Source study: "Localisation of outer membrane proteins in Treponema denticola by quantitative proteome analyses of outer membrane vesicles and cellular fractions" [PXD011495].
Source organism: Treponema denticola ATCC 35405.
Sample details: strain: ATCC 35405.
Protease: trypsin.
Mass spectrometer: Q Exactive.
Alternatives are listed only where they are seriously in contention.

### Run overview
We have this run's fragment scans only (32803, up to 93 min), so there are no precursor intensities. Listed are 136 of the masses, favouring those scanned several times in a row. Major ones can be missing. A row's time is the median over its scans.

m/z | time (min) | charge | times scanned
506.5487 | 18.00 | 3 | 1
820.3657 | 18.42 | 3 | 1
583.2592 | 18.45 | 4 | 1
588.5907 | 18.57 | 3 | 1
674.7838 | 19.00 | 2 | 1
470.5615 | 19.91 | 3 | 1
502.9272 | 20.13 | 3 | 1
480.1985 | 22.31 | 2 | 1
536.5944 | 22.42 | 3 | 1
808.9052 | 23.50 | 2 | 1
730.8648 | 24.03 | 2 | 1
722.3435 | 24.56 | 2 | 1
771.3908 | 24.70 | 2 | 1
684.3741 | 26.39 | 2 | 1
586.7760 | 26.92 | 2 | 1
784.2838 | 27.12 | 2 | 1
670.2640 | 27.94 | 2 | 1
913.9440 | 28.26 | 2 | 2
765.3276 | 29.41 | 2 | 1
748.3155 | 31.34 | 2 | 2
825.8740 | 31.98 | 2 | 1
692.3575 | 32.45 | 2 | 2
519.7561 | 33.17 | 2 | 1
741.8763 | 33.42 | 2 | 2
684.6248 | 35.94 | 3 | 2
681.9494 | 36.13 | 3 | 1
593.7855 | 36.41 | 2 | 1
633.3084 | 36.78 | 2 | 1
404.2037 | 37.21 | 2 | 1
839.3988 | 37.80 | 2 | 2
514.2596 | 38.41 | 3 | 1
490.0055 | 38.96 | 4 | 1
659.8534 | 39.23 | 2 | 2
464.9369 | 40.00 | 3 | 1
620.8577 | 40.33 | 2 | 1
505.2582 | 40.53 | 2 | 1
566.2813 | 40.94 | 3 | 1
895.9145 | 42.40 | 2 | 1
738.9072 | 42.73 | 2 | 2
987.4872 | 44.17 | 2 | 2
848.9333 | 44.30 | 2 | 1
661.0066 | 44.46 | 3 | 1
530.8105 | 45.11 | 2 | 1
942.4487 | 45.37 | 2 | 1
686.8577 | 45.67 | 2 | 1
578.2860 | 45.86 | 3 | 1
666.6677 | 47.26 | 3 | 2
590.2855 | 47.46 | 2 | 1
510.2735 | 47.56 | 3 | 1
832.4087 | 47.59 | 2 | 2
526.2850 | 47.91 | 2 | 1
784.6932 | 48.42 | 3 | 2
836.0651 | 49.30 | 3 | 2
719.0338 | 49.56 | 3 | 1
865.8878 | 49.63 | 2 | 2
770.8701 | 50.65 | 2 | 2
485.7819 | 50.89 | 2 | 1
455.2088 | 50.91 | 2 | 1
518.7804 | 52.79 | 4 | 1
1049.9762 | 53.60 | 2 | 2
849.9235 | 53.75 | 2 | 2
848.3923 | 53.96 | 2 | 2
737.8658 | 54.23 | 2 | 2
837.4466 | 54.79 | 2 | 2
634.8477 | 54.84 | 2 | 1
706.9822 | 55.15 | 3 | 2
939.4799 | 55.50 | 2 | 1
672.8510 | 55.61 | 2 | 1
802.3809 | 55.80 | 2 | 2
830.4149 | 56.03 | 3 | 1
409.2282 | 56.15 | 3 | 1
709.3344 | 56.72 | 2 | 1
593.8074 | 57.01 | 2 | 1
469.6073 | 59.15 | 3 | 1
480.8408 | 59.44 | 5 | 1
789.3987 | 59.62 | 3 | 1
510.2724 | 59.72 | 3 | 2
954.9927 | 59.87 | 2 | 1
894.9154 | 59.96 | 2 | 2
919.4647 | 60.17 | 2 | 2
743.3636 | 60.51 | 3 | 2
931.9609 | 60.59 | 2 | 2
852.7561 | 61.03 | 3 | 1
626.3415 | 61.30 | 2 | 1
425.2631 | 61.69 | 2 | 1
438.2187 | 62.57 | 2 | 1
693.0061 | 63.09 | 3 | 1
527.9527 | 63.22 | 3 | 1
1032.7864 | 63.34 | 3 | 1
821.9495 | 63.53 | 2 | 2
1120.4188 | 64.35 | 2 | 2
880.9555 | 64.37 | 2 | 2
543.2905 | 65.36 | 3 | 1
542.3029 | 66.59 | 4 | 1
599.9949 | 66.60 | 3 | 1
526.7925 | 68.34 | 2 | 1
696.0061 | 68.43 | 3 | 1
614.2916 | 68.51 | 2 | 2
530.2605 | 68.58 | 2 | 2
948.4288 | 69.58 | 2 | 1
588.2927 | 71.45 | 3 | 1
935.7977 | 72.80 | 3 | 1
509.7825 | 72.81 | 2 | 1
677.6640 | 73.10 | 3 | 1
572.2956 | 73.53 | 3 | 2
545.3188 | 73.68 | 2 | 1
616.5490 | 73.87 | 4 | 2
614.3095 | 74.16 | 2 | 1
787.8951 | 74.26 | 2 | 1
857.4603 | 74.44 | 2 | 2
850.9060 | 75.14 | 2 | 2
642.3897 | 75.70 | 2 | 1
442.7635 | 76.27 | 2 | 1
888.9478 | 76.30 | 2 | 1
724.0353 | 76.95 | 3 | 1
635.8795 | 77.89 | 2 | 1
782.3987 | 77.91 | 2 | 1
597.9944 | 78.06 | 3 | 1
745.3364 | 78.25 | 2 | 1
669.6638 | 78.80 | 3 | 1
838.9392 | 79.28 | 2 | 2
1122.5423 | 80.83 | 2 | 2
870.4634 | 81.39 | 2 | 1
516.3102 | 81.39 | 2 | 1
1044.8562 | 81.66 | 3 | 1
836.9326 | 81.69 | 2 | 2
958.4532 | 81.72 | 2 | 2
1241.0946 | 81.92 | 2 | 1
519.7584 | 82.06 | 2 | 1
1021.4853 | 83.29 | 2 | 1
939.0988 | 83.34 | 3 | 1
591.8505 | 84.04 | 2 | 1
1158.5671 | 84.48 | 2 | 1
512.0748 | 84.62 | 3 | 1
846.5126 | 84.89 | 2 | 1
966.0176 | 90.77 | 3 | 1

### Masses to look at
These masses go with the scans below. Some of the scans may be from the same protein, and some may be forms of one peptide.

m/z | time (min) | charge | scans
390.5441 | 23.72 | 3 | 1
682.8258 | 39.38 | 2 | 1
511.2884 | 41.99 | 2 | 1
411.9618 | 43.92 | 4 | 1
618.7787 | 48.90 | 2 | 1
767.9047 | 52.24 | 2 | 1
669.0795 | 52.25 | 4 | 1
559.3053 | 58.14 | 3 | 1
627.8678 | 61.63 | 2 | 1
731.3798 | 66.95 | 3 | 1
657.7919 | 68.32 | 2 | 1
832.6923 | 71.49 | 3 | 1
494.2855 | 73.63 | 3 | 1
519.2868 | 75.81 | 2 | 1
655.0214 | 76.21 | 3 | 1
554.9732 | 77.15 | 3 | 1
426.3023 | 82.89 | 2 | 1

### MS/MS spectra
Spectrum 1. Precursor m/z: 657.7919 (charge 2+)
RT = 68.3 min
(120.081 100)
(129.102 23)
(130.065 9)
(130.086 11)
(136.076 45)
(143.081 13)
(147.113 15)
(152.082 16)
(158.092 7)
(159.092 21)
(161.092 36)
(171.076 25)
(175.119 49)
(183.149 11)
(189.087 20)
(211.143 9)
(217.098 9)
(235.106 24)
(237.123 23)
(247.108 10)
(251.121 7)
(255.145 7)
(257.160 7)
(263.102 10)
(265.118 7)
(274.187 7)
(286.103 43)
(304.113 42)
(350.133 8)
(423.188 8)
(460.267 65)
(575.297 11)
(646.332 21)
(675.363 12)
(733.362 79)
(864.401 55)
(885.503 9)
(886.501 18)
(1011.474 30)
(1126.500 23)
Assignment: TSDFMSADWVR
Chance of being right: 0.99
Protein: GMP synthase [glutamine-hydrolyzing] (guaA, Q73LZ4)
Ion assignments:
* 120.081 = immonium F
* 158.092 = y1-17
* 159.092 = immonium W
* 161.092 = a2
* 171.076 = b2-18
* 175.119 = y1
* 189.087 = b2
* 235.106 = DF-28 internal
* 257.160 = y2-17
* 263.102 = DF internal
* 274.187 = y2
* 286.103 = b3-18
* 304.113 = b3
* 350.133 = SDF internal
* 460.267 = y3
* 575.297 = y4
* 646.332 = y5
* 733.362 = y6
* 864.401 = y7
* 1011.474 = y8
* 1126.500 = y9

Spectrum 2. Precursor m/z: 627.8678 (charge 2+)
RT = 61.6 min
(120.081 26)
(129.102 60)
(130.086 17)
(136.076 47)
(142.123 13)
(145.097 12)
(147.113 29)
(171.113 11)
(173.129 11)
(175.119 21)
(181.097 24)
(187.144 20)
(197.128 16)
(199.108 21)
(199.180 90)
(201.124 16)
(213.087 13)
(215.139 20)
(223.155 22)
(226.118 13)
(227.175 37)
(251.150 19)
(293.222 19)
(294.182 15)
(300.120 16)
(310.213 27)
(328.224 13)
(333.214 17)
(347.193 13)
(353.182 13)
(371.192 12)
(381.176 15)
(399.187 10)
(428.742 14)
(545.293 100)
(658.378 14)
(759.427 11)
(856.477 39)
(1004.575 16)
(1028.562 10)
Assignment: LITAPTIPDSVK
Chance of being right: 0.99
Protein: Lipoprotein (TDE_1983, Q73L82)
Ion assignments:
* 129.102 = y1-18
* 130.086 = y1-17
* 147.113 = y1
* 171.113 = PT-28 internal
* 181.097 = PT-18 internal
* 187.144 = IT-28 internal
* 197.128 = IT-18 internal
* 199.108 = PT internal
* 199.180 = a2
* 213.087 = PD internal
* 215.139 = IT internal
* 227.175 = b2
* 300.120 = PDS internal
* 310.213 = b3-18
* 328.224 = b3
* 333.214 = y3
* 371.192 = TAPT internal
* 399.187 = PDSV internal
* 428.742 = y8^2
* 545.293 = y5
* 658.378 = y6
* 759.427 = y7
* 856.477 = y8
* 1028.562 = y10

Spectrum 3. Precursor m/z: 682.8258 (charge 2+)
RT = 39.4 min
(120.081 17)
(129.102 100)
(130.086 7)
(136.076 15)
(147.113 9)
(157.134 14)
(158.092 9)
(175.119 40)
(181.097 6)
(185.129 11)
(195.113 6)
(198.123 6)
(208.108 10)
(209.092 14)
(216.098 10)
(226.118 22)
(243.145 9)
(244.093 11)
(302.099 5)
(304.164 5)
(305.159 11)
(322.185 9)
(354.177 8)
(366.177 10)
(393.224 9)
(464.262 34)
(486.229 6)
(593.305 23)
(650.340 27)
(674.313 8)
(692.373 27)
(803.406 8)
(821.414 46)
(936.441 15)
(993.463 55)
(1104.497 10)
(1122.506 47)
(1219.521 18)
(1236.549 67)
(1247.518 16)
Assignment: KNEGDEVEAAFR
Chance of being right: 0.99
Protein: GMP synthase [glutamine-hydrolyzing] (guaA, Q73LZ4)
Ion assignments:
* 120.081 = immonium F
* 158.092 = y1-17
* 175.119 = y1
* 216.098 = NE-28 internal
* 226.118 = b2-17
* 243.145 = b2
* 244.093 = NE internal
* 302.099 = EGD internal
* 305.159 = y2-17
* 322.185 = y2
* 354.177 = b3-18
* 393.224 = y3
* 464.262 = y4
* 593.305 = y5
* 674.313 = p-17^2
* 692.373 = y6
* 803.406 = y7-18
* 821.414 = y7
* 936.441 = y8
* 993.463 = y9
* 1104.497 = y10-18
* 1122.506 = y10
* 1219.521 = y11-17
* 1236.549 = y11

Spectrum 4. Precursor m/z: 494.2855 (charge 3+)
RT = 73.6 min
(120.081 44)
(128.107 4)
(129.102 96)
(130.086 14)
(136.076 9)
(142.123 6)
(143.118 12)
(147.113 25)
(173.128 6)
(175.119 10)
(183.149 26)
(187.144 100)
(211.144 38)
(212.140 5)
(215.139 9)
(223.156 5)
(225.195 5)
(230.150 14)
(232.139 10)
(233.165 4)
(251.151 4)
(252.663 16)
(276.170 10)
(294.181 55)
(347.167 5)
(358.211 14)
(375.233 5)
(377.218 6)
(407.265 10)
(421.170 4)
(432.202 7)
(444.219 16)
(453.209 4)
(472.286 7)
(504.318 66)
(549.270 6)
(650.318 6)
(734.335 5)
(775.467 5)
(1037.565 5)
Assignment: TLTKFDTGIPLFK
Chance of being right: 0.99
Protein: GMP synthase [glutamine-hydrolyzing] (guaA, Q73LZ4)
Ion assignments:
* 120.081 = immonium F
* 129.102 = y1-18
* 130.086 = y1-17
* 147.113 = y1
* 183.149 = IP-28 internal
* 187.144 = a2
* 211.144 = IP internal
* 212.140 = TK-18 internal
* 215.139 = b2
* 230.150 = TK internal
* 252.663 = y4^2
* 276.170 = y2-18
* 294.181 = y2
* 358.211 = PLF internal
* 377.218 = TKF internal
* 407.265 = y3
* 421.170 = FDTG internal
* 504.318 = y4
* 775.467 = y7
* 1037.565 = y9

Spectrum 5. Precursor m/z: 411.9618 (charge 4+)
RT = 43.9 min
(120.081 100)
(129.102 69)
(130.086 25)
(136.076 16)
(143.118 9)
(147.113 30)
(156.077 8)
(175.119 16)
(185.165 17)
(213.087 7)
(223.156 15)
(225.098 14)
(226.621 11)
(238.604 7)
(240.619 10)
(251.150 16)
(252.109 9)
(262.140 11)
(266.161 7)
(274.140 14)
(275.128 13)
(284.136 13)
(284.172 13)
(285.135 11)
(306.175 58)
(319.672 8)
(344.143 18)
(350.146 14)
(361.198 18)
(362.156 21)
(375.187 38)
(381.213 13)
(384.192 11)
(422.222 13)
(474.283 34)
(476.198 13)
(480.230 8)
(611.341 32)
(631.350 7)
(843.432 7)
Assignment: SHHNVGGLPDHISFK
Chance of being right: 0.99
Protein: GMP synthase [glutamine-hydrolyzing] (guaA, Q73LZ4)
Ion assignments:
* 120.081 = immonium F
* 129.102 = y1-18
* 130.086 = y1-17
* 147.113 = y1
* 225.098 = b2
* 238.604 = b4^2
* 344.143 = b3-18
* 350.146 = PDH internal
* 362.156 = b3
* 381.213 = y3
* 422.222 = y7^2
* 476.198 = b4
* 631.350 = y5
* 843.432 = y7

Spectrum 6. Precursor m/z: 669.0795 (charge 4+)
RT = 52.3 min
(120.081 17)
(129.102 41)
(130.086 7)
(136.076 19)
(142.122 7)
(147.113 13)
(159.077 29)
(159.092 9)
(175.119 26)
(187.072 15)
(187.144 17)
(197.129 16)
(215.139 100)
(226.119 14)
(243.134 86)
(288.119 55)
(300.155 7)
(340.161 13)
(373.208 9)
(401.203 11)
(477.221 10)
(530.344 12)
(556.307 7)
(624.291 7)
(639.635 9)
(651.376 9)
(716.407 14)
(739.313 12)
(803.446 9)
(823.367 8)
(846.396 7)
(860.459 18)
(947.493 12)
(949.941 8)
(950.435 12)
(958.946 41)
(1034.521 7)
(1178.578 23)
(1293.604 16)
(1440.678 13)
Assignment: IEITGEIPQNHFDGSSSGSGELNKR picked at isotope +1
Chance of being right: 0.99
Protein: Lipoprotein (TDE_1983, Q73L82)
Ion assignments:
* 120.081 = immonium F
* 159.077 = TG internal
* 175.119 = y1
* 187.072 = GE internal
* 215.139 = a2
* 226.119 = PQ internal
* 243.134 = b2
* 288.119 = TGE internal
* 300.155 = GEI internal
* 340.161 = PQN internal
* 401.203 = EITG internal
* 477.221 = PQNH internal
* 530.344 = y4
* 624.291 = PQNHF internal
* 639.635 = y18^3
* 716.407 = y6
* 739.313 = PQNHFD internal
* 803.446 = y7
* 846.396 = y16^2
* 860.459 = y8
* 947.493 = y9
* 949.941 = y18-18^2
* 950.435 = y18-17^2
* 958.946 = y18^2
* 1034.521 = y10
* 1178.578 = y12
* 1293.604 = y13
* 1440.678 = y14

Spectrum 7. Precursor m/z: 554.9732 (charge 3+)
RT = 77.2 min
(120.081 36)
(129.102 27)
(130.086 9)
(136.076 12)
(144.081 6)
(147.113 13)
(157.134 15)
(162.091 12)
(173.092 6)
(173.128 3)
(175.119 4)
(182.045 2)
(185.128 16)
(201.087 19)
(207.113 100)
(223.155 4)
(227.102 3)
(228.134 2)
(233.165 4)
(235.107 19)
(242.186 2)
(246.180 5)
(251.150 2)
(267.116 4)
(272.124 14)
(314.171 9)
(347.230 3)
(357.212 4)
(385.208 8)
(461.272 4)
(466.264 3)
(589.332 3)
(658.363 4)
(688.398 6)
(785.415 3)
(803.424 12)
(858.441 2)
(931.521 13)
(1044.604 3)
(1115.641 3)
Assignment: SFLAEAIKDVQNTVK
Chance of being right: 0.99
Protein: GMP synthase [glutamine-hydrolyzing] (guaA, Q73LZ4)
Ion assignments:
* 120.081 = immonium F
* 129.102 = y1-18
* 130.086 = y1-17
* 147.113 = y1
* 157.134 = LA-28 internal
* 173.092 = AE-28 internal
* 185.128 = LA internal
* 201.087 = AE internal
* 207.113 = a2
* 228.134 = VQ internal
* 235.107 = b2
* 242.186 = IK internal
* 246.180 = y2
* 272.124 = AEA internal
* 314.171 = LAE internal
* 347.230 = y3
* 357.212 = IKD internal
* 385.208 = LAEA internal
* 461.272 = y4
* 466.264 = y8^2
* 589.332 = y5
* 658.363 = y12^2
* 688.398 = y6
* 785.415 = y7-18
* 803.424 = y7
* 931.521 = y8
* 1044.604 = y9
* 1115.641 = y10

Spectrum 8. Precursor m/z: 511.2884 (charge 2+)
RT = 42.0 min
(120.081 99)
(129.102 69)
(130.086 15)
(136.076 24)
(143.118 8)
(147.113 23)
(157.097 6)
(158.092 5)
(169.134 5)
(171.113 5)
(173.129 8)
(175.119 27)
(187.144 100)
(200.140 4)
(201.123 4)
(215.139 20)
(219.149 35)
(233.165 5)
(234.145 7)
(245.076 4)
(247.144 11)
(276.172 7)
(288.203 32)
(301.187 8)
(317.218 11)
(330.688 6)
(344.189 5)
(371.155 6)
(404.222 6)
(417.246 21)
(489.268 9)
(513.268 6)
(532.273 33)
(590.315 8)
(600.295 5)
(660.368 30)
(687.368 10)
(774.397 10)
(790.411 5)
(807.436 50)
Assignment: TLFKDEIR
Chance of being right: 0.99
Protein: GMP synthase [glutamine-hydrolyzing] (guaA, Q73LZ4)
Ion assignments:
* 120.081 = immonium F
* 158.092 = y1-17
* 175.119 = y1
* 187.144 = a2
* 215.139 = b2
* 245.076 = DE internal
* 276.172 = FK internal
* 288.203 = y2
* 330.688 = y5^2
* 404.222 = y6^2
* 417.246 = y3
* 532.273 = y4
* 660.368 = y5
* 790.411 = y6-17
* 807.436 = y6

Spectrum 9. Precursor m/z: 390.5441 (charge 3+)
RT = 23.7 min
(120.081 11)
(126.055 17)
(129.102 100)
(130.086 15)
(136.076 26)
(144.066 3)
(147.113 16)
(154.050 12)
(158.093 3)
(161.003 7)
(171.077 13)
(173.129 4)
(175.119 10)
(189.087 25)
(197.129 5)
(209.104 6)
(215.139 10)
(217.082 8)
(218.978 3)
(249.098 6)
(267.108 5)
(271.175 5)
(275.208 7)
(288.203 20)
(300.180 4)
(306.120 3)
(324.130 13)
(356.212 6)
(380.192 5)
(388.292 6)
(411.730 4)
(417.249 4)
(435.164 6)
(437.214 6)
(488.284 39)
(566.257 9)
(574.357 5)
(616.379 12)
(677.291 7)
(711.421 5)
Assignment: SELEHADIKK
Chance of being right: 0.99
Protein: GMP synthase [glutamine-hydrolyzing] (guaA, Q73LZ4)
Ion assignments:
* 129.102 = y1-18
* 130.086 = y1-17
* 147.113 = y1
* 189.087 = a2
* 217.082 = b2
* 275.208 = y2
* 324.130 = HAD internal
* 356.212 = y6^2
* 380.192 = LEH internal
* 388.292 = y3
* 411.730 = y7-18^2
* 437.214 = HADI internal
* 574.357 = y5
* 711.421 = y6

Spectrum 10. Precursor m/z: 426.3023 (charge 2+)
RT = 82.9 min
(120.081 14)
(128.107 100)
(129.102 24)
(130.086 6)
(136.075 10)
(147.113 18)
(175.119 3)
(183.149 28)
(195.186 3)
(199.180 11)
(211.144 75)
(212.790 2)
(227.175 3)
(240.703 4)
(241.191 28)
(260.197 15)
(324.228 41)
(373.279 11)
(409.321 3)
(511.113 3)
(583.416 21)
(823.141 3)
Assignment: unidentified

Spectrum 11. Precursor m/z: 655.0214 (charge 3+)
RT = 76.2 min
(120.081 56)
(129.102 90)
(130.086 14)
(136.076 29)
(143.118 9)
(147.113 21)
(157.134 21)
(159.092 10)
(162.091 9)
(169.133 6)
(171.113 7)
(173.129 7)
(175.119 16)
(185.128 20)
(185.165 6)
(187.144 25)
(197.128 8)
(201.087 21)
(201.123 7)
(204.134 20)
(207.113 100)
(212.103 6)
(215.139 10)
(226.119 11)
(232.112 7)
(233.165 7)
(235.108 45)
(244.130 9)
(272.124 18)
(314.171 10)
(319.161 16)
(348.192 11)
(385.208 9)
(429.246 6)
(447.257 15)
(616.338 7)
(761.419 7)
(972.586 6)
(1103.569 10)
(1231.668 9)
Compared with scan 7, the neutral mass is about 300.14 Da heavier. The peaks in common include that scan's b2 and y1. Shifted by that mass, divided by the ion's charge: that scan's y4 to 761.419 (y7 here), y7 to 1103.569 (y10 here), y8 to 1231.668 (y11 here), y8^2 to 616.338 (y11^2 here).
Assignment: SFLAEAIKDVQNTVKDGK
Chance of being right: 0.99
Protein: GMP synthase [glutamine-hydrolyzing] (guaA, Q73LZ4)
Ion assignments:
* 120.081 = immonium F
* 129.102 = y1-18
* 130.086 = y1-17
* 147.113 = y1
* 157.134 = LA-28 internal
* 173.129 = TV-28 internal
* 185.128 = LA internal
* 201.087 = AE internal
* 201.123 = TV internal
* 204.134 = y2
* 207.113 = a2
* 235.108 = b2
* 244.130 = KD internal
* 272.124 = AEA internal
* 314.171 = LAE internal
* 319.161 = y3
* 348.192 = b3
* 385.208 = LAEA internal
* 429.246 = y4-18
* 447.257 = y4
* 616.338 = y11^2
* 761.419 = y7
* 1103.569 = y10
* 1231.668 = y11

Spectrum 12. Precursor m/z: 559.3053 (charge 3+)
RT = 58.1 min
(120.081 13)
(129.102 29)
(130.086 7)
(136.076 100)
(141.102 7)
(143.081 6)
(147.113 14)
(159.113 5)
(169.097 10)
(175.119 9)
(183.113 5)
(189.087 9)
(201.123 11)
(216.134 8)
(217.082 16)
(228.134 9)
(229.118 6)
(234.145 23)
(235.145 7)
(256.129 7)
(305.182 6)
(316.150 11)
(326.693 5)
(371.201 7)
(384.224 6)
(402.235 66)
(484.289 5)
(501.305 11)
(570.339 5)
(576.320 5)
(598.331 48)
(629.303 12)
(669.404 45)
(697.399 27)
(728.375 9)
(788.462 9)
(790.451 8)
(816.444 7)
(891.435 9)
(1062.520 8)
Assignment: VRDLNVYSDIVPASK
Chance of being right: 0.99
Protein: GMP synthase [glutamine-hydrolyzing] (guaA, Q73LZ4)
Ion assignments:
* 120.081 = b2-17^2
* 129.102 = y1-18
* 130.086 = y1-17
* 136.076 = immonium Y
* 141.102 = PA-28 internal
* 147.113 = y1
* 169.097 = PA internal
* 201.123 = DL-28 internal
* 216.134 = y2-18
* 229.118 = DL internal
* 234.145 = y2
* 256.129 = PAS internal
* 305.182 = y3
* 316.150 = SDI internal
* 371.201 = b3
* 384.224 = y4-18
* 402.235 = y4
* 484.289 = b4
* 501.305 = y5
* 570.339 = a5
* 598.331 = b5
* 669.404 = a6
* 697.399 = b6
* 816.444 = y8
* 1062.520 = b9
Probably co-isolated: GAVYVYFGSR [z=2] - y1 175.119, b3 228.134, y5 629.303, y6 728.375, y7 891.435

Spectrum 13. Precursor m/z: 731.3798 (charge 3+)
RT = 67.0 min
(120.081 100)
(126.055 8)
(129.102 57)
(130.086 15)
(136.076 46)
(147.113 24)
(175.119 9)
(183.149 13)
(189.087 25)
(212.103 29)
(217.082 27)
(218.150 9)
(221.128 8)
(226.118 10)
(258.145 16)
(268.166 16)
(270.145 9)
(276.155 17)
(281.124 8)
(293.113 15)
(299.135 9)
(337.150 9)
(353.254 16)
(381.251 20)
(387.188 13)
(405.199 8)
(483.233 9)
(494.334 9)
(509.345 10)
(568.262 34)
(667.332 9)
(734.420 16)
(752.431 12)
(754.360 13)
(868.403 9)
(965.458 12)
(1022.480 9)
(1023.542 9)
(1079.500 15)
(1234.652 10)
Assignment: ENKPIGIIFTGGPNSVYEEK
Chance of being right: 0.99
Protein: GMP synthase [glutamine-hydrolyzing] (guaA, Q73LZ4)
Ion assignments:
* 120.081 = immonium F
* 129.102 = y1-18
* 130.086 = y1-17
* 136.076 = immonium Y
* 147.113 = y1
* 212.103 = PN internal
* 226.118 = b4-18^2
* 258.145 = y2-18
* 268.166 = PIG internal
* 276.155 = y2
* 281.124 = PNS-18 internal
* 293.113 = YE internal
* 299.135 = PNS internal
* 381.251 = PIGI internal
* 387.188 = y3-18
* 405.199 = y3
* 483.233 = y8^2
* 494.334 = PIGII internal
* 568.262 = y4
* 667.332 = y5
* 734.420 = b7-18
* 752.431 = b7
* 754.360 = y6
* 868.403 = y7
* 965.458 = y8
* 1022.480 = y9
* 1079.500 = y10

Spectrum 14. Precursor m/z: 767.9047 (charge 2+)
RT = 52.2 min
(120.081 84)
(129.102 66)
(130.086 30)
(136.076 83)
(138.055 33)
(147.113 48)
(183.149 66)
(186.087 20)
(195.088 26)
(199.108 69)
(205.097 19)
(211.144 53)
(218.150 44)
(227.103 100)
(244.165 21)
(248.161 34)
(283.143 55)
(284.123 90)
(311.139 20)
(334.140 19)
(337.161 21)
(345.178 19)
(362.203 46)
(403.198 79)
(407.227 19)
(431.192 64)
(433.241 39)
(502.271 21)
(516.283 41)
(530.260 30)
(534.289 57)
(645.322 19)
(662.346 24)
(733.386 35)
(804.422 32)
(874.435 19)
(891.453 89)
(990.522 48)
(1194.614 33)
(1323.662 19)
Assignment: LPEGFVSAAQTANTK picked at isotope +1
Chance of being right: 0.90
Protein: GMP synthase [glutamine-hydrolyzing] (guaA, Q73LZ4)
Ion assignments:
* 120.081 = immonium F
* 129.102 = y1-18
* 130.086 = y1-17
* 147.113 = y1
* 183.149 = a2
* 186.087 = AN internal
* 199.108 = PE-28 internal
* 205.097 = GF internal
* 211.144 = b2
* 227.103 = PE internal
* 248.161 = y2
* 284.123 = PEG internal
* 334.140 = EGF internal
* 345.178 = y3-17
* 362.203 = y3
* 431.192 = PEGF internal
* 433.241 = y4
* 516.283 = y5-18
* 530.260 = PEGFV internal
* 534.289 = y5
* 645.322 = y6-17
* 662.346 = y6
* 733.386 = y7
* 804.422 = y8
* 874.435 = y9-17
* 891.453 = y9
* 990.522 = y10
* 1194.614 = y12
* 1323.662 = y13

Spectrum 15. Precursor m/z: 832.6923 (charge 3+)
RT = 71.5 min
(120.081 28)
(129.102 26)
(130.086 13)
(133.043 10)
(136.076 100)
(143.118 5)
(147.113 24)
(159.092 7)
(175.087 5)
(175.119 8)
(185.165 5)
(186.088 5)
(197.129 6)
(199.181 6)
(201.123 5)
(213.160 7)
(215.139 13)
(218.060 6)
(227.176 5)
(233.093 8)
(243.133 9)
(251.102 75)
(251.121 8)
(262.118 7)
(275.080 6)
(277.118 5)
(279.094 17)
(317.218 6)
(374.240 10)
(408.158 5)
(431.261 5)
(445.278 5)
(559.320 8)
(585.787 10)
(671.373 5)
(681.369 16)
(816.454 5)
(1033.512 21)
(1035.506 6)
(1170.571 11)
Assignment: DYYGC[+57.0215]NFADAFHGC[+57.0215]SGLNAGGIK picked at isotope +2
Chance of being right: 0.90
Protein: Lipoprotein (TDE_1983, Q73L82)
Ion assignments:
* 120.081 = immonium F
* 129.102 = y1-18
* 130.086 = y1-17
* 133.043 = immonium C(cam)
* 136.076 = immonium Y
* 147.113 = y1
* 186.088 = NA internal
* 218.060 = GC[+57.0215] internal
* 251.102 = a2
* 262.118 = NF internal
* 275.080 = C[+57.0215]N internal
* 279.094 = b2
* 317.218 = y3
* 374.240 = y4
* 445.278 = y5
* 559.320 = y6
* 585.787 = y12^2
* 816.454 = y9
* 1033.512 = y11
* 1170.571 = y12

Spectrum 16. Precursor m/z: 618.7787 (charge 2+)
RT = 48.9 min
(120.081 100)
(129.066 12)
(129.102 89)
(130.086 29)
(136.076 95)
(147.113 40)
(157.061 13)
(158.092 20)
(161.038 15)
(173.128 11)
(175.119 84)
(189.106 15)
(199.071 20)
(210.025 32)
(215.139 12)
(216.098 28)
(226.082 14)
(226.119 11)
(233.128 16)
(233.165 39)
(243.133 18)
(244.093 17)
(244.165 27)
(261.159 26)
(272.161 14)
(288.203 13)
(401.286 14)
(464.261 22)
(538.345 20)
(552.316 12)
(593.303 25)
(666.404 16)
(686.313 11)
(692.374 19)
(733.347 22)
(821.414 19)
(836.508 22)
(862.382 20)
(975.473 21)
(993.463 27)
Against scan 3, this peptide measures about 128.09 Da lighter. Shared peaks include scan 3's y1, y4, y5, y6, y7 and y9.
Assignment: NEGDEVEAAFR
Chance of being right: 0.99
Protein: GMP synthase [glutamine-hydrolyzing] (guaA, Q73LZ4)
Ion assignments:
* 120.081 = immonium F
* 158.092 = y1-17
* 175.119 = y1
* 216.098 = a2
* 226.082 = b2-18
* 244.093 = b2
* 464.261 = y4
* 593.303 = y5
* 692.374 = y6
* 821.414 = y7
* 993.463 = y9

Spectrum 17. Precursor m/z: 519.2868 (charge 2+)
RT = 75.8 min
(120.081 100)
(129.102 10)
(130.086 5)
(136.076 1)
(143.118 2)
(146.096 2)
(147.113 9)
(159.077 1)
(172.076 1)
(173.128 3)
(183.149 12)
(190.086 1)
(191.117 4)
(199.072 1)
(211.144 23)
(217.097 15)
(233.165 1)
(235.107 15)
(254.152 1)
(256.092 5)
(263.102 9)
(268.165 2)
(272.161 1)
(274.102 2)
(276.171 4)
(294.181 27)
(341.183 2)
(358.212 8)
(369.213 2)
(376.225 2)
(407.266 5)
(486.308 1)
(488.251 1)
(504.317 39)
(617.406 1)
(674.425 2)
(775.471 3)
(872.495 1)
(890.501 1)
Compared with scan 4, this peptide measures about 443.28 Da lighter. The peaks in common include that scan's y1, y2, y3, y4 and y7.
Assignment: FDTGIPLFK
Chance of being right: 0.99
Protein: GMP synthase [glutamine-hydrolyzing] (guaA, Q73LZ4)
Ion assignments:
* 120.081 = immonium F
* 129.102 = y1-18
* 130.086 = y1-17
* 147.113 = y1
* 159.077 = TG internal
* 183.149 = IP-28 internal
* 211.144 = IP internal
* 235.107 = a2
* 254.152 = TGI-18 internal
* 256.092 = DTG-18 internal
* 263.102 = b2
* 268.165 = GIP internal
* 272.161 = TGI internal
* 274.102 = DTG internal
* 276.171 = y2-18
* 294.181 = y2
* 358.212 = PLF internal
* 369.213 = TGIP internal
* 407.266 = y3
* 486.308 = y4-18
* 504.317 = y4
* 617.406 = y5
* 674.425 = y6
* 775.471 = y7
* 872.495 = y8-18
* 890.501 = y8

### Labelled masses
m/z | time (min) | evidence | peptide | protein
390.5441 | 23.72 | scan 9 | SELEHADIKK | guaA
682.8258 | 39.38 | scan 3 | KNEGDEVEAAFR | guaA
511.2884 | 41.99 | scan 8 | TLFKDEIR | guaA
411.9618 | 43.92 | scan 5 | SHHNVGGLPDHISFK | guaA
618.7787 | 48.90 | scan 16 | NEGDEVEAAFR | guaA
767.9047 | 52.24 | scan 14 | LPEGFVSAAQTANTK picked at isotope +1 | guaA
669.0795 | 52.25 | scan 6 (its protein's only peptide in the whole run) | IEITGEIPQNHFDGSSSGSGELNKR picked at isotope +1 | Lipoprotein (Q73L82) (rests on one peptide)
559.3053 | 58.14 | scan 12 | VRDLNVYSDIVPASK | guaA
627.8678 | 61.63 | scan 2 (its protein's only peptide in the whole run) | LITAPTIPDSVK | Lipoprotein (Q73L82) (rests on one peptide)
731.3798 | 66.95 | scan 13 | ENKPIGIIFTGGPNSVYEEK | guaA
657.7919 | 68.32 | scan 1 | TSDFMSADWVR | guaA
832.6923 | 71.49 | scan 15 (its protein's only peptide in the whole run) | DYYGC[+57.0215]NFADAFHGC[+57.0215]SGLNAGGIK picked at isotope +2 | Lipoprotein (Q73L82) (rests on one peptide)
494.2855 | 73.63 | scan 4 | TLTKFDTGIPLFK | guaA
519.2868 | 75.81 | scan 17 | FDTGIPLFK | guaA
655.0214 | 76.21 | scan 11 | SFLAEAIKDVQNTVKDGK | guaA
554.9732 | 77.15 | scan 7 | SFLAEAIKDVQNTVK | guaA
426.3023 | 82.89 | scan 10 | unknown | -

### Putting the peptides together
- Scans 1, 3, 4, 5, 7, 8, 9, 11, 12, 13, 14, 16 and 17: 13 peptides of GMP synthase [glutamine-hydrolyzing] (guaA, Q73LZ4). These scans cover residues 36-50, 57-76, 120-132, 151-165, 213-230, 268-279, 354-368, 376-383, 431-440 and 475-485 of its 523 residues.
- Scans 2, 6 and 15: 3 peptides of Lipoprotein (TDE_1983, Q73L82). These scans cover residues 757-781, 860-871 and 937-959 of its 987 residues.